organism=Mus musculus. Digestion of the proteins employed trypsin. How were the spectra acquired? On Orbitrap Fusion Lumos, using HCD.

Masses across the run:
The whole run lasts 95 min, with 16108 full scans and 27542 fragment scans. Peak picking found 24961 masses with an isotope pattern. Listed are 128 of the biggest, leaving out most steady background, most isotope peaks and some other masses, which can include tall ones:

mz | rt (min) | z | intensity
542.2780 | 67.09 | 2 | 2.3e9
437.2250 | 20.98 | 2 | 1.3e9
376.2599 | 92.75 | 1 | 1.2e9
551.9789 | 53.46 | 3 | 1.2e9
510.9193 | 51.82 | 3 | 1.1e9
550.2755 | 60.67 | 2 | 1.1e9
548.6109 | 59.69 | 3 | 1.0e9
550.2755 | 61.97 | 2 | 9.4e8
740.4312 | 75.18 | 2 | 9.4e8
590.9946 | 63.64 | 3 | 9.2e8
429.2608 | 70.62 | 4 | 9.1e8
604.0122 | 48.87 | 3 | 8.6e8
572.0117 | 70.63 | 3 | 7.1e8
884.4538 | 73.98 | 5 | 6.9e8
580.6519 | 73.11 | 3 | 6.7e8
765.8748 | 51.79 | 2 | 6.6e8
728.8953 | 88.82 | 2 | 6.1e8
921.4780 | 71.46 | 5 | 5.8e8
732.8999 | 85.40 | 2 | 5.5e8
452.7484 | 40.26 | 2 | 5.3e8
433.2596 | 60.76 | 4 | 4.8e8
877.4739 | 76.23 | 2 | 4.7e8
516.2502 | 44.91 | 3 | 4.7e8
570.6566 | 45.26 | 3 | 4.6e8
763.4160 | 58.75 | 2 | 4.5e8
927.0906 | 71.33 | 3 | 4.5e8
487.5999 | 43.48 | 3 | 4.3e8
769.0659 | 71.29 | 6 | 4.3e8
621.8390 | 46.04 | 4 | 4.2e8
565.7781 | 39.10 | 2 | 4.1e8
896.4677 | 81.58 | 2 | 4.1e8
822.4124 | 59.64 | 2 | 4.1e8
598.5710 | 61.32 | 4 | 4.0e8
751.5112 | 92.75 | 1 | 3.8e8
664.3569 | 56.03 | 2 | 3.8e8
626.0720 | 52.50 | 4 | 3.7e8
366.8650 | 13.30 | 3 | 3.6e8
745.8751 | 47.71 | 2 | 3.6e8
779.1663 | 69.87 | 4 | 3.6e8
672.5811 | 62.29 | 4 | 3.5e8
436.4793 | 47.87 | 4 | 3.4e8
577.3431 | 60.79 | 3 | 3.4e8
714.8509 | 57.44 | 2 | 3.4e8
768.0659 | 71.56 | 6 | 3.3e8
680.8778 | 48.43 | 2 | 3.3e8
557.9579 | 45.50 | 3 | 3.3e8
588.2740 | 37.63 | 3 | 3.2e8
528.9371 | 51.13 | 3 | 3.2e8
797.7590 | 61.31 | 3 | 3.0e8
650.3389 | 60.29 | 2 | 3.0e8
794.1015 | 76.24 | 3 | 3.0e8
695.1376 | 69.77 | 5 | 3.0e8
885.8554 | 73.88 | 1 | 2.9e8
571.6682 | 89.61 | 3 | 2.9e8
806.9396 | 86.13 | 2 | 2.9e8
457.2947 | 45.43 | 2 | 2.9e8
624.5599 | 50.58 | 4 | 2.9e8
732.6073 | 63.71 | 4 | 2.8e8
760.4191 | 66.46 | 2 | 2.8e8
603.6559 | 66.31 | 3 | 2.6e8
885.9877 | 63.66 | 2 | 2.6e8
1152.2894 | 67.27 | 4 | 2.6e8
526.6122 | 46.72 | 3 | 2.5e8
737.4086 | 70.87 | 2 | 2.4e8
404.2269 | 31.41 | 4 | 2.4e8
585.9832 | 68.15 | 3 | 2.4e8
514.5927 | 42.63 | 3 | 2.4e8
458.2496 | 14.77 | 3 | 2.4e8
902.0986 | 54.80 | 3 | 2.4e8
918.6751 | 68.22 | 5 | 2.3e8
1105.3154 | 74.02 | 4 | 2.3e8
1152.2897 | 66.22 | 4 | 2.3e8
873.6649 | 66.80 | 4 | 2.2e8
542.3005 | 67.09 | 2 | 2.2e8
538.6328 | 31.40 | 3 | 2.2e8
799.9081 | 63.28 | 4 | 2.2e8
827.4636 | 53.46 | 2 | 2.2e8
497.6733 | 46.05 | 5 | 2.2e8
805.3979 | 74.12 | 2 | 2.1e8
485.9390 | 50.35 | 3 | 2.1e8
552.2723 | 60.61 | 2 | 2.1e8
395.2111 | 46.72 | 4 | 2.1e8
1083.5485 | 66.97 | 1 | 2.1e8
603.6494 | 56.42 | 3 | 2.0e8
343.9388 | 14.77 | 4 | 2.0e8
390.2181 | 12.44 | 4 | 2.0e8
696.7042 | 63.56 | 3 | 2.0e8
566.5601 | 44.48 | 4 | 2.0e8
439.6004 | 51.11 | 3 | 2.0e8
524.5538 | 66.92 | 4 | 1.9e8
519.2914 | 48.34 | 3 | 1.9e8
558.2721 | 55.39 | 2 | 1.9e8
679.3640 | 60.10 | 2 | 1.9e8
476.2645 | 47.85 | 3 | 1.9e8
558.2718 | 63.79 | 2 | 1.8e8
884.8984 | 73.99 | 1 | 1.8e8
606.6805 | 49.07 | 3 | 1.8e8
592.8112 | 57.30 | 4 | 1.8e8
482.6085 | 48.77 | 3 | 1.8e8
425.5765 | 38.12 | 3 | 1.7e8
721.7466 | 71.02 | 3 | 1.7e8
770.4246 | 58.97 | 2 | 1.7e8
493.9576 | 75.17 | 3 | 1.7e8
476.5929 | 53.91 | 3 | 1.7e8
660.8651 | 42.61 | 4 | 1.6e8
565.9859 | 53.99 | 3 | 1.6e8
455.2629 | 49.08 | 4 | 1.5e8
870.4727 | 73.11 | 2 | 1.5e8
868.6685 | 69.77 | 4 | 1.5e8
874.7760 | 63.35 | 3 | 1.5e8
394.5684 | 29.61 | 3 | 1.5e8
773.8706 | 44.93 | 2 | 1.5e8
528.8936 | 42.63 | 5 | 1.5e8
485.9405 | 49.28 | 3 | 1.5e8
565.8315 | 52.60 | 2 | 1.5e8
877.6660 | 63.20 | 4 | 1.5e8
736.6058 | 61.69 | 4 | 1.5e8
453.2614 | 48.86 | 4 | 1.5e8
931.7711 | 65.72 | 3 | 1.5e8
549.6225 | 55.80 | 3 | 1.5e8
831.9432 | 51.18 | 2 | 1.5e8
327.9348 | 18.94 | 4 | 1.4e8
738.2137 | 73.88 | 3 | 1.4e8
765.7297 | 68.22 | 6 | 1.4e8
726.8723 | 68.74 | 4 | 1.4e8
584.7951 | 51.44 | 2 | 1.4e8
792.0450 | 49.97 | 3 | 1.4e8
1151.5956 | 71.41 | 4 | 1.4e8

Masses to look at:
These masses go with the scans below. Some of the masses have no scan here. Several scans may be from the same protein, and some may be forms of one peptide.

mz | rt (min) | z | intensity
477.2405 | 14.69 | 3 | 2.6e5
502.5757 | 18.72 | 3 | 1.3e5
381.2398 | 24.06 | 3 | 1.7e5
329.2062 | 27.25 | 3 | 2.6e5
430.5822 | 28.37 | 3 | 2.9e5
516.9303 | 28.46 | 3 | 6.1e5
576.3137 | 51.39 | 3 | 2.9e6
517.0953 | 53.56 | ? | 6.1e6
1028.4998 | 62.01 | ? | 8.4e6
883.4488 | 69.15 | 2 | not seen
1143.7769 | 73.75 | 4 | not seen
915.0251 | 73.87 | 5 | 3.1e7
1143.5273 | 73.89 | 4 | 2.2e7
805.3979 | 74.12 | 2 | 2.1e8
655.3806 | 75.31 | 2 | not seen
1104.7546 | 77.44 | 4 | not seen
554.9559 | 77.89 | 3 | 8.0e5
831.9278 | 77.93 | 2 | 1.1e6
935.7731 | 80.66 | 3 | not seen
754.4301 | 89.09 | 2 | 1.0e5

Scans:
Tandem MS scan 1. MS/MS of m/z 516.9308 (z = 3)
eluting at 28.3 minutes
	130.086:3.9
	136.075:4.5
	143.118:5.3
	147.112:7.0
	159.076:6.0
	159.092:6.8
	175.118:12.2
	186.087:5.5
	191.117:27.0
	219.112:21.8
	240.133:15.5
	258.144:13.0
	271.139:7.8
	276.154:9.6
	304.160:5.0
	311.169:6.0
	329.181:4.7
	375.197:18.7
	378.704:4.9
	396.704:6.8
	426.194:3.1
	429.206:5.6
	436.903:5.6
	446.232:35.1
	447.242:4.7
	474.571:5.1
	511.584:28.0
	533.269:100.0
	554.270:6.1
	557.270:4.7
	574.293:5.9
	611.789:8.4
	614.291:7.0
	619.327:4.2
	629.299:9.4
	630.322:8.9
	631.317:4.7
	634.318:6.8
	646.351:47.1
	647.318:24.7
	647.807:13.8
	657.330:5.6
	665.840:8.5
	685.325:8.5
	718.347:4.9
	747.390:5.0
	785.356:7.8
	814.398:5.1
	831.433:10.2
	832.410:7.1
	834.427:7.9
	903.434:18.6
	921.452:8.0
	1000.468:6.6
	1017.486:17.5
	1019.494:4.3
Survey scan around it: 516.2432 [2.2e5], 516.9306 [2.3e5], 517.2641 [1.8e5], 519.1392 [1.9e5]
Explained peaks: [(175.118, "y(1)+"), (304.160, "y(2)+"), (375.197, "y(3)+"), (446.232, "y(4)+"), (533.269, "y(5)+"), (646.351, "y(6)+"), (831.433, "y(8)+"), (1017.486, "y(10)+"), (630.322, "y(11)++"), (665.840, "y(12)++"), (219.112, "b(2)+"), (718.347, "b(6)+"), (903.434, "b(8)+"), (429.206, "y(4)-NH3+"), (378.704, "y(7)-H2O++"), (814.398, "y(8)-NH3+"), (1000.468, "y(10)-NH3+"), (657.330, "y(12)-NH3++"), (191.117, "a(2)+"), (159.076, "int SA"), (186.087, "int GQ"), (311.169, "int QLS-H2O"), (329.181, "int QLS")]
Possible identities:
1. FAAK[GG]GEGQLSAAER - 99%

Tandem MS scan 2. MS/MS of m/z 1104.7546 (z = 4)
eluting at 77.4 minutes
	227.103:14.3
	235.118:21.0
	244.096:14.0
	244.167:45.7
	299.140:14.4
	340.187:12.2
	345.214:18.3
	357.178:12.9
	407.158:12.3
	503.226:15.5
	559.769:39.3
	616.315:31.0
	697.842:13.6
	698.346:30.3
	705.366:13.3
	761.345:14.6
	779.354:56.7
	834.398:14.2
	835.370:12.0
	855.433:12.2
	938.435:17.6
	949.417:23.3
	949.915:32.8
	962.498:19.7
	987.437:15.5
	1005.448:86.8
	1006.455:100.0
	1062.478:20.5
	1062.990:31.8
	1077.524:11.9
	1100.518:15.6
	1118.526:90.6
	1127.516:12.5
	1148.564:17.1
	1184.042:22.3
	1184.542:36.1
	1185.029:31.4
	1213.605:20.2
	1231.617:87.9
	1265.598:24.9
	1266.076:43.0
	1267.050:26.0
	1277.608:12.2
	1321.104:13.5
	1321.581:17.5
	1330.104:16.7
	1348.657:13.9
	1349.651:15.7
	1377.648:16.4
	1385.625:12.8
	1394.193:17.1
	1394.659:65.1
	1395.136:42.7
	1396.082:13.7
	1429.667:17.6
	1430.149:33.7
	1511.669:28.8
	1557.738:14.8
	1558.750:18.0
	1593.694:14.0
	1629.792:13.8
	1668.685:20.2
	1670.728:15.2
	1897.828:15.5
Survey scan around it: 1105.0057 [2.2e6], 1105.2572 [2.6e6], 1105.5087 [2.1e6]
Explained peaks: [(244.167, "y(2)+"), (345.214, "y(3)+"), (705.366, "y(6)+"), (834.398, "y(7)+"), (962.498, "y(8)+"), (1077.524, "y(9)+"), (1148.564, "y(10)+"), (1277.608, "y(11)+"), (1348.657, "y(12)+"), (1668.685, "y(14)+"), (949.915, "y(16)++"), (1006.455, "y(17)++"), (1062.990, "y(18)++"), (1127.516, "y(19)++"), (1184.542, "y(20)++"), (1266.076, "y(21)++"), (1330.104, "y(22)++"), (1430.149, "y(24)++"), (1511.669, "y(25)++"), (1062.478, "y(26)+++"), (235.118, "b(2)+"), (779.354, "b(6)+"), (1005.448, "b(8)+"), (503.226, "b(8)++"), (1118.526, "b(9)+"), (559.769, "b(9)++"), (1231.617, "b(10)+"), (616.315, "b(10)++"), (1394.659, "b(11)+"), (697.842, "b(11)++"), (1557.738, "b(12)+"), (1321.104, "y(22)-H2O++"), (1321.581, "y(22)-NH3++"), (1385.625, "y(23)-H2O++"), (761.345, "b(6)-H2O+"), (987.437, "b(8)-H2O+"), (1100.518, "b(9)-H2O+"), (1213.605, "b(10)-H2O+"), (227.103, "int PE"), (340.187, "int PEL"), (357.178, "int NEI"), (407.158, "int YNE"), (1349.651, "y(12)+ iso1"), (1558.750, "b(12)+ iso1")]
Possible identities:
1. HPYFYAPELLYYAEQYNEILTQ[Deamidated]C[Carbamidomethyl]C[Carbamidomethyl]AEADKESC[Carbamidomethyl]LTPK - 45%
2. HPYFYAPELLYYAEQYNEILTQC[Carbamidomethyl]C[Carbamidomethyl]AEADKESC[Carbamidomethyl]LTPK picked at isotope +1 - 20%
3. HPYFYAPELLYYAEQYN[Deamidated]EILTQC[Carbamidomethyl]C[Carbamidomethyl]AEADKESC[Carbamidomethyl]LTPK - 10%
4. HPYFYAPELLYYAEQ[Deamidated]YNEILTQC[Carbamidomethyl]C[Carbamidomethyl]AEADKESC[Carbamidomethyl]LTPK - 5%

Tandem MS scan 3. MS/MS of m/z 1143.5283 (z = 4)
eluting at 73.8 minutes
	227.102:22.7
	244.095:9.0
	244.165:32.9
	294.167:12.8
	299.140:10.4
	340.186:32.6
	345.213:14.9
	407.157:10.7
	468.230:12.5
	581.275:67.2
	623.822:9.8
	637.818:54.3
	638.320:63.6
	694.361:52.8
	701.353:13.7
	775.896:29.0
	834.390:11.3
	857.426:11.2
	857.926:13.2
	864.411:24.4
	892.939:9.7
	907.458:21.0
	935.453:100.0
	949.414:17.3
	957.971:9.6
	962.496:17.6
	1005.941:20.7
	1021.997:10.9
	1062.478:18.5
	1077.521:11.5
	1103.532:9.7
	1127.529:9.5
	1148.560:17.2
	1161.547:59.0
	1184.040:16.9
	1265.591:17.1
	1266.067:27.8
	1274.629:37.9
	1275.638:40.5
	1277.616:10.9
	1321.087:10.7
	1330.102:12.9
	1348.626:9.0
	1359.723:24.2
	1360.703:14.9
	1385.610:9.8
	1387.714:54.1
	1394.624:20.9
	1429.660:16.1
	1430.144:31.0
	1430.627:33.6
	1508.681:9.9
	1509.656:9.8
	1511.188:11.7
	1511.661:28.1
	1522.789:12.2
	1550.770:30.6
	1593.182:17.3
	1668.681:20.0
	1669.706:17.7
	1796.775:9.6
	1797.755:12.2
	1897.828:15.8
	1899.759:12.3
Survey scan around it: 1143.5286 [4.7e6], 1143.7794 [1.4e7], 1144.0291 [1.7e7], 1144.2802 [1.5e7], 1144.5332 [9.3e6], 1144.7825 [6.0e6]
Explained peaks: [(244.165, "y(2)+"), (345.213, "y(3)+"), (834.390, "y(7)+"), (962.496, "y(8)+"), (1077.521, "y(9)+"), (1148.560, "y(10)+"), (1277.616, "y(11)+"), (1348.626, "y(12)+"), (1508.681, "y(13)+"), (1668.681, "y(14)+"), (1796.775, "y(15)+"), (1897.828, "y(16)+"), (949.414, "y(16)++"), (1005.941, "y(17)++"), (1062.478, "y(18)++"), (1184.040, "y(20)++"), (1265.591, "y(21)++"), (1429.660, "y(24)++"), (1511.188, "y(25)++"), (294.167, "b(2)+"), (701.353, "b(5)+"), (864.411, "b(6)+"), (935.453, "b(7)+"), (468.230, "b(7)++"), (1161.547, "b(9)+"), (581.275, "b(9)++"), (1274.629, "b(10)+"), (637.818, "b(10)++"), (1387.714, "b(11)+"), (694.361, "b(11)++"), (1550.770, "b(12)+"), (775.896, "b(12)++"), (857.426, "b(13)++"), (892.939, "b(14)++"), (1321.087, "y(22)-NH3++"), (1385.610, "y(23)-NH3++"), (907.458, "a(7)+"), (1359.723, "a(11)+"), (1522.789, "a(12)+"), (227.102, "int PE"), (340.186, "int PEL"), (407.157, "int YNE"), (638.320, "b(10)++ iso1"), (857.926, "b(13)++ iso1"), (1275.638, "b(10)+ iso1")]
Possible identities:
1. RHPYFYAPELLYYAEQYNEILTQC[Carbamidomethyl]C[Carbamidomethyl]AEADKESC[Carbamidomethyl]LTPK - 99%

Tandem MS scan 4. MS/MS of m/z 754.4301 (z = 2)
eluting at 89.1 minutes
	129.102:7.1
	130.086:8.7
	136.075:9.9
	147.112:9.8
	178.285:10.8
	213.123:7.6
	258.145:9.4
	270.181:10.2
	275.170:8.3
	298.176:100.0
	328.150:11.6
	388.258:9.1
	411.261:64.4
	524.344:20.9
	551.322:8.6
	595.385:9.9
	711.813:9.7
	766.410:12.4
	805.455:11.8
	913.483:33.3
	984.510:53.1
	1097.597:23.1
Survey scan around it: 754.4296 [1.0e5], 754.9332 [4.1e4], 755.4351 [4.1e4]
Explained peaks: [(147.112, "y(1)+"), (275.170, "y(2)+"), (388.258, "y(3)+"), (551.322, "y(4)+"), (766.410, "y(6)+"), (913.483, "y(7)+"), (984.510, "y(8)+"), (1097.597, "y(9)+"), (298.176, "b(3)+"), (411.261, "b(4)+"), (524.344, "b(5)+"), (595.385, "b(6)+"), (129.102, "y(1)-H2O+"), (130.086, "y(1)-NH3+"), (258.145, "y(2)-NH3+"), (270.181, "a(3)+"), (136.075, "Y immonium")]
Possible identities:
1. [Formyl]-GLVLIAFSQYLQK - 90%

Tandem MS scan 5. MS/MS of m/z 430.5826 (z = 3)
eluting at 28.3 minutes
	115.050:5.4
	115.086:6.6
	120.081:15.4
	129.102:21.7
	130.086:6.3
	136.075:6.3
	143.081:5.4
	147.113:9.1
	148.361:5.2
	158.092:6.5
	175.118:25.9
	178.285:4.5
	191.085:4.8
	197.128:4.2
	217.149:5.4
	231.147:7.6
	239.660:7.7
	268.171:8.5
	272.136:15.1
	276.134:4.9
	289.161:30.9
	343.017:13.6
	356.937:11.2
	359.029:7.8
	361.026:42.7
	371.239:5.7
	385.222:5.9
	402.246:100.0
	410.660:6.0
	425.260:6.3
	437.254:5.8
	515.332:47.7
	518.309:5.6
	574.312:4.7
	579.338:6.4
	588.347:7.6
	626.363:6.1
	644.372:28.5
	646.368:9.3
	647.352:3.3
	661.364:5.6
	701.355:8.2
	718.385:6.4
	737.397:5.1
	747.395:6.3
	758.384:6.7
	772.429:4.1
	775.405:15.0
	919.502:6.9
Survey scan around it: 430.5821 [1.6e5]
Explained peaks: [(175.118, "y(1)+"), (289.161, "y(2)+"), (402.246, "y(3)+"), (515.332, "y(4)+"), (644.372, "y(5)+"), (772.429, "y(6)+"), (919.502, "y(7)+"), (371.239, "b(2)+"), (518.309, "b(3)+"), (646.368, "b(4)+"), (775.405, "b(5)+"), (158.092, "y(1)-NH3+"), (272.136, "y(2)-NH3+"), (385.222, "y(3)-NH3+"), (626.363, "y(5)-H2O+"), (758.384, "b(5)-NH3+"), (276.134, "int FQ"), (120.081, "F immonium")]
Possible identities:
1. KK[GG]FQEIINR - 95%

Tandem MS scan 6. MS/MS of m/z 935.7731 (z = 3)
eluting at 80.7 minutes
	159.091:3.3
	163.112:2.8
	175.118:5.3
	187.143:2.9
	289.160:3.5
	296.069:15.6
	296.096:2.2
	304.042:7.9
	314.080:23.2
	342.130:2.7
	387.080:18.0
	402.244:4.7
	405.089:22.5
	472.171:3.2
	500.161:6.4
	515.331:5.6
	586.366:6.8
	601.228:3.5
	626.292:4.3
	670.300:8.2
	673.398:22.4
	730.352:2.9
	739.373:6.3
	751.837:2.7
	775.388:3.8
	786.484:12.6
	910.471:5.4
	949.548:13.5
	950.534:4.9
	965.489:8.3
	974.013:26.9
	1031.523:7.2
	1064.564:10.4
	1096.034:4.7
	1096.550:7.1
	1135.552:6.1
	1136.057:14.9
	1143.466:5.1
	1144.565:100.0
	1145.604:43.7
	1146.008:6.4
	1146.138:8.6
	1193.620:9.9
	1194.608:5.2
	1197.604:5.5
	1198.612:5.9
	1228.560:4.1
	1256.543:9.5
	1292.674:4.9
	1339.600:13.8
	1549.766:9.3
Explained peaks: [(175.118, "y(1)+"), (289.160, "y(2)+"), (402.244, "y(3)+"), (515.331, "y(4)+"), (586.366, "y(5)+"), (673.398, "y(6)+"), (786.484, "y(7)+"), (949.548, "y(8)+"), (1064.564, "y(9)+"), (1193.620, "y(10)+"), (1292.674, "y(11)+"), (1549.766, "y(13)+"), (775.388, "y(13)++"), (974.013, "y(16)++"), (1031.523, "y(17)++"), (1096.034, "y(18)++"), (1144.565, "y(19)++"), (304.042, "b(2)+"), (405.089, "b(3)+"), (1143.466, "b(9)+"), (1256.543, "b(10)+"), (1146.008, "b(19)++"), (965.489, "y(16)-NH3++"), (1135.552, "y(19)-H2O++"), (1136.057, "y(19)-NH3++"), (387.080, "b(3)-H2O+"), (500.161, "b(4)-H2O+"), (342.130, "int PED"), (601.228, "int PC[Carbamidomethyl]VED"), (626.292, "int PEDQR"), (739.373, "int PEDQRL")]
Possible identities:
1. C[Pyro-carbamidomethyl]C[Carbamidomethyl]TLPEDQRLPC[Carbamidomethyl]VEDYLSAILNR - 90%

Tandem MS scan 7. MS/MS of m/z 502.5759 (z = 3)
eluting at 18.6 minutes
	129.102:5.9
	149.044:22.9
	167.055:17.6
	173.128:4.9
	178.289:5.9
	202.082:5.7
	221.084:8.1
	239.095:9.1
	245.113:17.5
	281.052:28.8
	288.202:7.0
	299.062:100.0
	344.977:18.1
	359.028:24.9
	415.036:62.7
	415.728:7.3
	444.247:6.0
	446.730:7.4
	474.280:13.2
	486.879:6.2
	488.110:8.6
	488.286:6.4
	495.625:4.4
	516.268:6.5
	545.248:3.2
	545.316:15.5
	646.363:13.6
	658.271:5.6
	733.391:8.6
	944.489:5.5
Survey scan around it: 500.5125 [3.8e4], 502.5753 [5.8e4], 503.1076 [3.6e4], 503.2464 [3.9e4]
Explained peaks: [(474.280, "y(3)+"), (545.316, "y(4)+"), (646.363, "y(5)+"), (733.391, "y(6)+"), (415.728, "y(7)++"), (444.247, "y(8)++"), (944.489, "y(9)+"), (516.268, "y(10)++"), (202.082, "b(3)+"), (658.271, "b(8)-H2O+")]
Possible identities:
1. GGSLC[Carbamidomethyl]SGGPSTAGK[GG]R - 99%

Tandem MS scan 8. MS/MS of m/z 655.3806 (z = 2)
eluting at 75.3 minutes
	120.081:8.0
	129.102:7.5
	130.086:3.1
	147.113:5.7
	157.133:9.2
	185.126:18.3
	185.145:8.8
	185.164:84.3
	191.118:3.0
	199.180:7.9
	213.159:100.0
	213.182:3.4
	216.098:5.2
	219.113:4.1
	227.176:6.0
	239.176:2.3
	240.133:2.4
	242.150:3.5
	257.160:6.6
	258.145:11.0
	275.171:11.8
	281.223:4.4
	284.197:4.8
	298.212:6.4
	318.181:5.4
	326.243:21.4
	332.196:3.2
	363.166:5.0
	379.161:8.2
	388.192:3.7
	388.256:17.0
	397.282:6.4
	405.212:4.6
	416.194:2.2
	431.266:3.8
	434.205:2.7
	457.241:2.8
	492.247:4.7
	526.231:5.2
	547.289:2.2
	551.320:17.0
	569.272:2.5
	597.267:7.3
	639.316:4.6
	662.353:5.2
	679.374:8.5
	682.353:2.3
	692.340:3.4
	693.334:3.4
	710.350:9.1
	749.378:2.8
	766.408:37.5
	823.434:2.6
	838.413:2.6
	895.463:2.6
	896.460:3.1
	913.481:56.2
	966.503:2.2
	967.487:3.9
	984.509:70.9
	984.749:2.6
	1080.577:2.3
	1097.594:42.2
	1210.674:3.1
Compared with scan 4, this peptide measures about 198.10 Da lighter. The peaks in common include scan 4's y(1)+, y(2)+, y(3)+, y(4)+, y(6)+, y(7)+, y(8)+ and y(9)+. Shifted by that mass: that scan's b(4)+ to 213.159 (b(2)+ here), b(5)+ to 326.243 (b(3)+ here), b(6)+ to 397.282 (b(4)+ here).
Explained peaks: [(147.113, "y(1)+"), (275.171, "y(2)+"), (388.256, "y(3)+"), (551.320, "y(4)+"), (679.374, "y(5)+"), (766.408, "y(6)+"), (913.481, "y(7)+"), (457.241, "y(7)++"), (984.509, "y(8)+"), (1097.594, "y(9)+"), (1210.674, "y(10)+"), (213.159, "b(2)+"), (326.243, "b(3)+"), (397.282, "b(4)+"), (129.102, "y(1)-H2O+"), (130.086, "y(1)-NH3+"), (257.160, "y(2)-H2O+"), (258.145, "y(2)-NH3+"), (662.353, "y(5)-NH3+"), (749.378, "y(6)-NH3+"), (895.463, "y(7)-H2O+"), (896.460, "y(7)-NH3+"), (966.503, "y(8)-H2O+"), (967.487, "y(8)-NH3+"), (1080.577, "y(9)-NH3+"), (185.164, "a(2)+"), (157.133, "int IA-CO"), (185.126, "int IA"), (191.118, "int AF-CO"), (199.180, "int LI-CO"), (216.098, "int SQ"), (219.113, "int AF"), (227.176, "int LI"), (242.150, "int LQ"), (298.212, "int LIA"), (332.196, "int IAF"), (363.166, "int FSQ"), (379.161, "int SQY"), (405.212, "int QYL"), (434.205, "int AFSQ"), (492.247, "int SQYL"), (526.231, "int FSQY"), (120.081, "F immonium")]
Possible identities:
1. VLIAFSQYLQK - 99%

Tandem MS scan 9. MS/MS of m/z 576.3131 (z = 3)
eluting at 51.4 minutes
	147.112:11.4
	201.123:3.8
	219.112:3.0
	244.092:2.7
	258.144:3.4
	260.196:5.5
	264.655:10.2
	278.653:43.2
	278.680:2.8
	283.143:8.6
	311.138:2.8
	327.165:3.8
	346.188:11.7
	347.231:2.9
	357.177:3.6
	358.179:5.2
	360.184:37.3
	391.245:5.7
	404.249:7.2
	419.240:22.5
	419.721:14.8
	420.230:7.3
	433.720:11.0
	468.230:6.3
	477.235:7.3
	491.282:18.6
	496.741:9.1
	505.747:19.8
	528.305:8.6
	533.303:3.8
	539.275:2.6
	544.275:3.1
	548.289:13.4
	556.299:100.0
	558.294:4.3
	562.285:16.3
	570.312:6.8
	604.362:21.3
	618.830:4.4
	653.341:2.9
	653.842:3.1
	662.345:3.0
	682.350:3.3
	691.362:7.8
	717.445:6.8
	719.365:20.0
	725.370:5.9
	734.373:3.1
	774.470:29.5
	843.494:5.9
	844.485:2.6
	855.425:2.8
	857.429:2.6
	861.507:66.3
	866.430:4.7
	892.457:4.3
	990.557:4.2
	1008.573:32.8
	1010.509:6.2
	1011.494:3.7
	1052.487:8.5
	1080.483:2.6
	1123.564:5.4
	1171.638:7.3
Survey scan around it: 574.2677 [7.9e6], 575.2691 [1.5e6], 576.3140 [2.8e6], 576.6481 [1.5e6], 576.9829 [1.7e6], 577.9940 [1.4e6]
Explained peaks: [(147.112, "y(1)+"), (260.196, "y(2)+"), (347.231, "y(3)+"), (404.249, "y(4)+"), (491.282, "y(5)+"), (604.362, "y(6)+"), (717.445, "y(7)+"), (774.470, "y(8)+"), (861.507, "y(9)+"), (1008.573, "y(10)+"), (1171.638, "y(11)+"), (419.240, "b(3)+"), (556.299, "b(4)+"), (278.653, "b(4)++"), (719.365, "b(5)+"), (360.184, "b(5)++"), (866.430, "b(6)+"), (433.720, "b(6)++"), (477.235, "b(7)++"), (505.747, "b(8)++"), (1123.564, "b(9)+"), (562.285, "b(9)++"), (618.830, "b(10)++"), (662.345, "b(11)++"), (734.373, "b(13)++"), (843.494, "y(9)-H2O+"), (844.485, "y(9)-NH3+"), (990.557, "y(10)-H2O+"), (539.275, "b(4)-NH3+"), (468.230, "b(7)-H2O++"), (496.741, "b(8)-H2O++"), (653.341, "b(11)-H2O++"), (653.842, "b(11)-NH3++"), (682.350, "b(12)-NH3++"), (725.370, "b(13)-H2O++"), (391.245, "a(3)+"), (528.305, "a(4)+"), (691.362, "a(5)+"), (570.312, "precursor-H2O+++"), (201.123, "int LS"), (258.144, "int SGL"), (283.143, "int YF-CO"), (311.138, "int YF")]
Possible identities:
1. RYVHYFSGLLSGSIK - 99%

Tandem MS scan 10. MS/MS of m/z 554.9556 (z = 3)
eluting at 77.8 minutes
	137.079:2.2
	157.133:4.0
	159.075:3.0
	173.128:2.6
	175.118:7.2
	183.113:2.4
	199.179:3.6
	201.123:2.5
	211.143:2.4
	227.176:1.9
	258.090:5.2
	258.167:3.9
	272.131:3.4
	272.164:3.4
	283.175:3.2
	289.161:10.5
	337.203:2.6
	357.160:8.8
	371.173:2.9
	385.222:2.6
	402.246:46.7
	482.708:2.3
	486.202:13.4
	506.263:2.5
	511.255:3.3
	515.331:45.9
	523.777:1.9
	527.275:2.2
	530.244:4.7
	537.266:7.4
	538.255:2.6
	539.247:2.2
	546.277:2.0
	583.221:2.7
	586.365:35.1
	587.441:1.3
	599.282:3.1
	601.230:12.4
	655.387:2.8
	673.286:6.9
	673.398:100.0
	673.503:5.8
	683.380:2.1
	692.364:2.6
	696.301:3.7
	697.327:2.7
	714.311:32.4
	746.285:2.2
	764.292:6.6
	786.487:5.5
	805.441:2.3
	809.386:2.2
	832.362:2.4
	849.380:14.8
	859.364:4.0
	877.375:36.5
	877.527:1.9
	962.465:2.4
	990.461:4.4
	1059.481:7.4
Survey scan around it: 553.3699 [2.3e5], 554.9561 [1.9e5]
Relative to scan 6, the neutral mass is about 1142.45 Da lighter. Recurring here: that scan's y(1)+, y(2)+, y(3)+, y(4)+, y(5)+, y(6)+ and y(7)+.
Explained peaks: [(175.118, "y(1)+"), (289.161, "y(2)+"), (402.246, "y(3)+"), (515.331, "y(4)+"), (258.167, "y(4)++"), (586.365, "y(5)+"), (673.398, "y(6)+"), (337.203, "y(6)++"), (786.487, "y(7)+"), (211.143, "b(2)+"), (371.173, "b(3)+"), (599.282, "b(5)+"), (714.311, "b(6)+"), (877.375, "b(7)+"), (990.461, "b(8)+"), (272.131, "y(2)-NH3+"), (385.222, "y(3)-NH3+"), (655.387, "y(6)-H2O+"), (696.301, "b(6)-H2O+"), (859.364, "b(7)-H2O+"), (1059.481, "b(9)-H2O+"), (849.380, "a(7)+"), (962.465, "a(8)+"), (159.075, "int SA"), (173.128, "int LS-CO"), (183.113, "int LS-H2O"), (199.179, "int IL-CO"), (201.123, "int LS"), (227.176, "int IL"), (258.090, "int PC[Carbamidomethyl]"), (357.160, "int PC[Carbamidomethyl]V"), (486.202, "int PC[Carbamidomethyl]VE"), (601.230, "int PC[Carbamidomethyl]VED"), (764.292, "int PC[Carbamidomethyl]VEDY")]
Possible identities:
1. LPC[Carbamidomethyl]VEDYLSAILNR - 99%

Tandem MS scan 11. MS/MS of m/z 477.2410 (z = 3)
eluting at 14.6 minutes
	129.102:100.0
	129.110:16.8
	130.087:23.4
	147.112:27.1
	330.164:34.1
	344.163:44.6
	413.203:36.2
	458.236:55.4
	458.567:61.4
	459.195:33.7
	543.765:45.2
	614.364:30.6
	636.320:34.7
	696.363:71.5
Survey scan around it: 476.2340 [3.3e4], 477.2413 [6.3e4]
Explained peaks: [(147.112, "y(1)+"), (696.363, "y(6)+"), (413.203, "y(7)++"), (543.765, "y(9)++"), (458.236, "b(3)+"), (129.102, "y(1)-H2O+"), (130.087, "y(1)-NH3+")]
Possible identities:
1. TK[GG]NFESGKNYK - 99%

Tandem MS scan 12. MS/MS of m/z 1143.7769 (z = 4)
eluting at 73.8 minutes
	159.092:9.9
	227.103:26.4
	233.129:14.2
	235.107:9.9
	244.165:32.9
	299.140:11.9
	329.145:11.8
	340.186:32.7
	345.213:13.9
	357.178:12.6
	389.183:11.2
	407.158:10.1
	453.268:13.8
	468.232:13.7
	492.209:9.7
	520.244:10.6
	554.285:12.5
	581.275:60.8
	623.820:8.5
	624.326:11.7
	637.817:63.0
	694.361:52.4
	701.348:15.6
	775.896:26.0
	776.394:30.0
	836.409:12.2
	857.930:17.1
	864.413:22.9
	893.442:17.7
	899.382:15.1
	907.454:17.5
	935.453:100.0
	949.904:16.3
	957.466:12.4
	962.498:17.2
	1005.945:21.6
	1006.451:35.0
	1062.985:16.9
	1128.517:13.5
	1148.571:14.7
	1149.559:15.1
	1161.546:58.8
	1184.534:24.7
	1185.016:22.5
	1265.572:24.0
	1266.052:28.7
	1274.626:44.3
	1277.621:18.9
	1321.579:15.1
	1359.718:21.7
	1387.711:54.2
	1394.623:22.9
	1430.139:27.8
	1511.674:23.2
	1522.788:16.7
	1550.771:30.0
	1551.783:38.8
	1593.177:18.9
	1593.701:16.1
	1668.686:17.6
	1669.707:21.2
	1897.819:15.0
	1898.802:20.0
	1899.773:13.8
Relative to scan 3, the neutral mass is about 0.99 Da heavier. Recurring here: that scan's b(12)+, b(12)++, y(2)+, y(3)+, y(8)+, y(10)+, y(11)+ and y(14)+. Moved by the same mass, divided by the ion's charge: scan 3's y(16)+ to 1898.802, y(16)++ to 949.904, y(17)++ to 1006.451, y(18)++ to 1062.985, y(20)++ to 1184.534.
Explained peaks: [(244.165, "y(2)+"), (345.213, "y(3)+"), (962.498, "y(8)+"), (1148.571, "y(10)+"), (1277.621, "y(11)+"), (1668.686, "y(14)+"), (899.382, "y(15)++"), (1898.802, "y(16)+"), (949.904, "y(16)++"), (1006.451, "y(17)++"), (1062.985, "y(18)++"), (1184.534, "y(20)++"), (1266.052, "y(21)++"), (1394.623, "y(23)++"), (1430.139, "y(24)++"), (1511.674, "y(25)++"), (1593.177, "y(26)++"), (554.285, "b(4)+"), (701.348, "b(5)+"), (864.413, "b(6)+"), (935.453, "b(7)+"), (468.232, "b(7)++"), (1161.546, "b(9)+"), (581.275, "b(9)++"), (1274.626, "b(10)+"), (637.817, "b(10)++"), (1387.711, "b(11)+"), (694.361, "b(11)++"), (1550.771, "b(12)+"), (775.896, "b(12)++"), (957.466, "b(15)++"), (1321.579, "y(22)-NH3++"), (907.454, "a(7)+"), (1359.718, "a(11)+"), (1522.788, "a(12)+"), (227.103, "int PE"), (235.107, "int YA"), (329.145, "int AEQ"), (340.186, "int PEL"), (357.178, "int NEI"), (407.158, "int YNE"), (453.268, "int PELL"), (492.209, "int YAEQ"), (520.244, "int YNEI"), (776.394, "b(12)++ iso1"), (1551.783, "b(12)+ iso1")]
Possible identities:
1. RHPYFYAPELLYYAEQYNEILTQ[Deamidated]C[Carbamidomethyl]C[Carbamidomethyl]AEADKESC[Carbamidomethyl]LTPK - 95%

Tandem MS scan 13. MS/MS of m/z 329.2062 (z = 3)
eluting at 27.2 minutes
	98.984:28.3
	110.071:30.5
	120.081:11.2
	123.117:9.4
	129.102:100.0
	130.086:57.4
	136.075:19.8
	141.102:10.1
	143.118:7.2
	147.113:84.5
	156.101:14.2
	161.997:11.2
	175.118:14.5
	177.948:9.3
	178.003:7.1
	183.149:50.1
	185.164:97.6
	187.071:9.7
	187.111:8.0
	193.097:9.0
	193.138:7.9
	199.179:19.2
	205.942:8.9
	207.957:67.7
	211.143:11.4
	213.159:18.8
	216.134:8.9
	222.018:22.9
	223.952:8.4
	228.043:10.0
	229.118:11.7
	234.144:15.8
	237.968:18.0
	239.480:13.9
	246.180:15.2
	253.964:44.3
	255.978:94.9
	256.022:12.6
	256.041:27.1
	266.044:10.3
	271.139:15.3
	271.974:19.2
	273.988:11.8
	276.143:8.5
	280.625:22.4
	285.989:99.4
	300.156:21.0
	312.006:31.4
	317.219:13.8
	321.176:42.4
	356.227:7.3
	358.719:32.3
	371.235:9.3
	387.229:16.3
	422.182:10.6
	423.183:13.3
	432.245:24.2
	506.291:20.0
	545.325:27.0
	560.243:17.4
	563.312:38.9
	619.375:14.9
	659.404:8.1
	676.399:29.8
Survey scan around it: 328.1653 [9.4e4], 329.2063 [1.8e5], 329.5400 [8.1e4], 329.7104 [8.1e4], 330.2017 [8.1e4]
Explained peaks: [(147.113, "y(1)+"), (234.144, "y(2)+"), (321.176, "y(3)+"), (563.312, "y(4)+"), (676.399, "y(5)+"), (387.229, "y(6)++"), (213.159, "b(2)+"), (129.102, "y(1)-H2O+"), (130.086, "y(1)-NH3+"), (216.134, "y(2)-H2O+"), (185.164, "a(2)+")]
Possible identities:
1. VLPLK[GG]SSK - 98%

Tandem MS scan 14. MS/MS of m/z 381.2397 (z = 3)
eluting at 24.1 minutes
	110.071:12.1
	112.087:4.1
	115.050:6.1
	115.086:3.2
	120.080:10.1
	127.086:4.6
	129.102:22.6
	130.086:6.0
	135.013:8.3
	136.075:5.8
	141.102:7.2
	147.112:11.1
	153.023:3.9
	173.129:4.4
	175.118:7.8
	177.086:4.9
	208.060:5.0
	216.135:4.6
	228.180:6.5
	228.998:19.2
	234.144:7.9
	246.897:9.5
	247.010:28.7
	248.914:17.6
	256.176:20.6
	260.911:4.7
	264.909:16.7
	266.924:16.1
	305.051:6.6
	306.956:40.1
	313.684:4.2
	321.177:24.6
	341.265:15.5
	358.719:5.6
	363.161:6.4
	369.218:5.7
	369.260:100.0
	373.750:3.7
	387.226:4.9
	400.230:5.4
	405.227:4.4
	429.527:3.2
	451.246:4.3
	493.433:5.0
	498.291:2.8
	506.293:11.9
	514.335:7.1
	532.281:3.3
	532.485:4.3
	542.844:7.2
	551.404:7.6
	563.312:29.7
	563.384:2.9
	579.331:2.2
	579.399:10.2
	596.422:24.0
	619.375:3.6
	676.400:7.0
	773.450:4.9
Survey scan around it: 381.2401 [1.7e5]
Compared with scan 13, this peptide measures about 156.10 Da heavier. Shared peaks include that scan's y(1)+, y(2)+, y(3)+, y(4)+, y(5)+ and y(6)++. Moved by the same mass: scan 13's b(2)+ to 369.260 (b(3)+ here).
Explained peaks: [(147.112, "y(1)+"), (234.144, "y(2)+"), (321.177, "y(3)+"), (563.312, "y(4)+"), (676.400, "y(5)+"), (773.450, "y(6)+"), (387.226, "y(6)++"), (256.176, "b(2)+"), (369.260, "b(3)+"), (579.399, "b(5)+"), (129.102, "y(1)-H2O+"), (130.086, "y(1)-NH3+"), (216.135, "y(2)-H2O+"), (120.080, "b(2)-NH3++"), (228.180, "a(2)+"), (341.265, "a(3)+"), (551.404, "a(5)+"), (112.087, "R-NH3 immonium")]
Possible identities:
1. RVLPLK[GG]SSK - 99%

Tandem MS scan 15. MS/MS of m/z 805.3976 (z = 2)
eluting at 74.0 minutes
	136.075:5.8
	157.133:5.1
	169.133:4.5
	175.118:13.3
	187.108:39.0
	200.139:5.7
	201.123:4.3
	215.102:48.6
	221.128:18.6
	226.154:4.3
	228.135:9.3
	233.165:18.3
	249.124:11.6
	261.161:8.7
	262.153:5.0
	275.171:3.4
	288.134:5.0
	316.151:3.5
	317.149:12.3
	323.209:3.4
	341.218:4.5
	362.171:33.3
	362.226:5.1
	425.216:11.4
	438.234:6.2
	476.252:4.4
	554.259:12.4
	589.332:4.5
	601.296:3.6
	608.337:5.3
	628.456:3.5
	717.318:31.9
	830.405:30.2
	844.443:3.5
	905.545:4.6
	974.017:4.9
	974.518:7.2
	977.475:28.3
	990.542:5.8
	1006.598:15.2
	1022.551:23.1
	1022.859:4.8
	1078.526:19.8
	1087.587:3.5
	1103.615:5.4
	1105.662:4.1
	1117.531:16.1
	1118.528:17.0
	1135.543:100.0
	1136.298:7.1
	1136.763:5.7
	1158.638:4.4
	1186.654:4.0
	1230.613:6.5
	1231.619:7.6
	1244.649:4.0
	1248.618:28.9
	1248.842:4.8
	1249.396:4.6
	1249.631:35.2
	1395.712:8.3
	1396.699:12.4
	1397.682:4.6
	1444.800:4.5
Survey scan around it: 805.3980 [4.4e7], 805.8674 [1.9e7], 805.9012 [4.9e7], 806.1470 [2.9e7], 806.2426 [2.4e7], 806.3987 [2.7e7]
Explained peaks: [(175.118, "y(1)+"), (262.153, "y(2)+"), (425.216, "y(3)+"), (554.259, "y(4)+"), (717.318, "y(5)+"), (830.405, "y(6)+"), (977.475, "y(7)+"), (1078.526, "y(8)+"), (1135.543, "y(9)+"), (1248.618, "y(10)+"), (1395.712, "y(11)+"), (215.102, "b(2)+"), (362.171, "b(3)+"), (1117.531, "y(9)-H2O+"), (1118.528, "y(9)-NH3+"), (1230.613, "y(10)-H2O+"), (1231.619, "y(10)-NH3+"), (187.108, "a(2)+"), (221.128, "int TF-CO"), (233.165, "int FL-CO"), (249.124, "int TF"), (261.161, "int FL"), (136.075, "Y immonium"), (1249.631, "y(10)+ iso1")]
Possible identities:
1. DVFLGTFLYEYSR - 99%

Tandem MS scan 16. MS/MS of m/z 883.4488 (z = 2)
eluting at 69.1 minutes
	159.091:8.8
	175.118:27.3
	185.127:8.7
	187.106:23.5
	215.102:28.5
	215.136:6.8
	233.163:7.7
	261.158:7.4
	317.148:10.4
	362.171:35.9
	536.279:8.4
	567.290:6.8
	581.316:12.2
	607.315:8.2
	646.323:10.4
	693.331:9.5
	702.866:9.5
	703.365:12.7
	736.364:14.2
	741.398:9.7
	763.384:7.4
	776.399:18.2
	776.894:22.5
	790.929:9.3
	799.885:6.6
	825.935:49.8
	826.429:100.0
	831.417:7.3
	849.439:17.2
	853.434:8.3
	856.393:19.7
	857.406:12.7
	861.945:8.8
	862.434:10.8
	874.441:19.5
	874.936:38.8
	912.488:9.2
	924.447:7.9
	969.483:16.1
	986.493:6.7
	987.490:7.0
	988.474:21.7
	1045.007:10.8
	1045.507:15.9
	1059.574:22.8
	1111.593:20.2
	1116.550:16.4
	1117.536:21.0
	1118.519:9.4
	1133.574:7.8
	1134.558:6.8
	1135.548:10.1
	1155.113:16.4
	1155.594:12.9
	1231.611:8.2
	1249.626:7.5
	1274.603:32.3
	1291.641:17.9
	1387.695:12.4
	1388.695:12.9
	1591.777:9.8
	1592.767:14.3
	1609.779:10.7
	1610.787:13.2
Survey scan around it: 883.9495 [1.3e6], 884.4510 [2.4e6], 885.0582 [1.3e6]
Relative to scan 15, the neutral mass is about 156.10 Da heavier. Recurring here: that scan's b(2)+, b(3)+ and y(1)+. Shifted by that mass: scan 15's y(3)+ to 581.316 (y(4)+ here), y(7)+ to 1133.574 (y(8)+ here), y(9)+ to 1291.641 (y(10)+ here).
Explained peaks: [(175.118, "y(1)+"), (581.316, "y(4)+"), (1133.574, "y(8)+"), (567.290, "y(8)++"), (1291.641, "y(10)+"), (646.323, "y(10)++"), (702.866, "y(11)++"), (776.399, "y(12)++"), (825.935, "y(13)++"), (215.102, "b(2)+"), (362.171, "b(3)+"), (1591.777, "b(13)+"), (693.331, "y(5)-NH3+"), (856.393, "y(6)-NH3+"), (969.483, "y(7)-NH3+"), (1116.550, "y(8)-NH3+"), (1274.603, "y(10)-NH3+"), (1387.695, "y(11)-NH3+"), (187.106, "a(2)+"), (874.441, "precursor-H2O++"), (874.936, "precursor-NH3++"), (233.163, "int FL-CO"), (261.158, "int FL"), (703.365, "y(11)++ iso1"), (776.894, "y(12)++ iso1"), (1388.695, "y(11)-NH3+ iso1"), (1592.767, "b(13)+ iso1")]
Possible identities:
1. DVFLGTFLYEYSRR - 99%

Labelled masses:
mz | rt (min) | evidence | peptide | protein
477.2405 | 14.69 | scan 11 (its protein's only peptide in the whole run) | TK[GG]NFESGKNYK | Snap23 (rests on one peptide)
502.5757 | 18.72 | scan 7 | GGSLC[Carbamidomethyl]SGGPSTAGK[GG]R | Ubr3
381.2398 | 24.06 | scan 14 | RVLPLK[GG]SSK | Jph2
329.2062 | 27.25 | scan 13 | VLPLK[GG]SSK | Jph2
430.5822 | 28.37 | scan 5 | KK[GG]FQEIINR | Ubr3
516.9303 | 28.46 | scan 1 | FAAK[GG]GEGQLSAAER | Eef2
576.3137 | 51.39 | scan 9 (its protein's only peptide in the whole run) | RYVHYFSGLLSGSIK | Tns1 (rests on one peptide)
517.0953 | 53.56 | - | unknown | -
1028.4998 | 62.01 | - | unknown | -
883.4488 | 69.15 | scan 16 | DVFLGTFLYEYSRR | Alb
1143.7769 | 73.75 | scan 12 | RHPYFYAPELLYYAEQYNEILTQ[Deamidated]C[Carbamidomethyl]C[Carbamidomethyl]AEADKESC[Carbamidomethyl]LTPK | Alb
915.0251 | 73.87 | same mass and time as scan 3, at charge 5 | RHPYFYAPELLYYAEQYNEILTQC[Carbamidomethyl]C[Carbamidomethyl]AEADKESC[Carbamidomethyl]LTPK | Alb
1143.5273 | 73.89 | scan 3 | RHPYFYAPELLYYAEQYNEILTQC[Carbamidomethyl]C[Carbamidomethyl]AEADKESC[Carbamidomethyl]LTPK | Alb
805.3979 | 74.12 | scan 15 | DVFLGTFLYEYSR | Alb
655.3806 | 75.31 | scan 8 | VLIAFSQYLQK | Alb
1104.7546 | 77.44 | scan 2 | HPYFYAPELLYYAEQYNEILTQ[Deamidated]C[Carbamidomethyl]C[Carbamidomethyl]AEADKESC[Carbamidomethyl]LTPK (modification uncertain) | Alb
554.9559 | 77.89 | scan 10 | LPC[Carbamidomethyl]VEDYLSAILNR | Alb
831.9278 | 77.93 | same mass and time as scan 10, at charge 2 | LPC[Carbamidomethyl]VEDYLSAILNR | Alb
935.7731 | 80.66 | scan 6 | C[Pyro-carbamidomethyl]C[Carbamidomethyl]TLPEDQRLPC[Carbamidomethyl]VEDYLSAILNR | Alb
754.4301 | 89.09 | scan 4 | [Formyl]-GLVLIAFSQYLQK | Alb

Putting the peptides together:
- Scans 2, 3, 4, 6, 8, 10, 12, 15 and 16: 8 peptides of Albumin (Alb, P07724). These scans cover residues 45-57, 169-205, 348-361 and 461-483 of its 608 residues.
- Scans 5 and 7: 2 peptides of E3 ubiquitin-protein ligase UBR3 (Ubr3, Q5U430). These scans cover residues 1044-1052 and 1467-1481 of its 1889 residues.
- Scans 13 and 14: 2 peptides of Junctophilin-2 (Jph2, Q9ET78). These scans cover residues 347-355 of its 696 residues.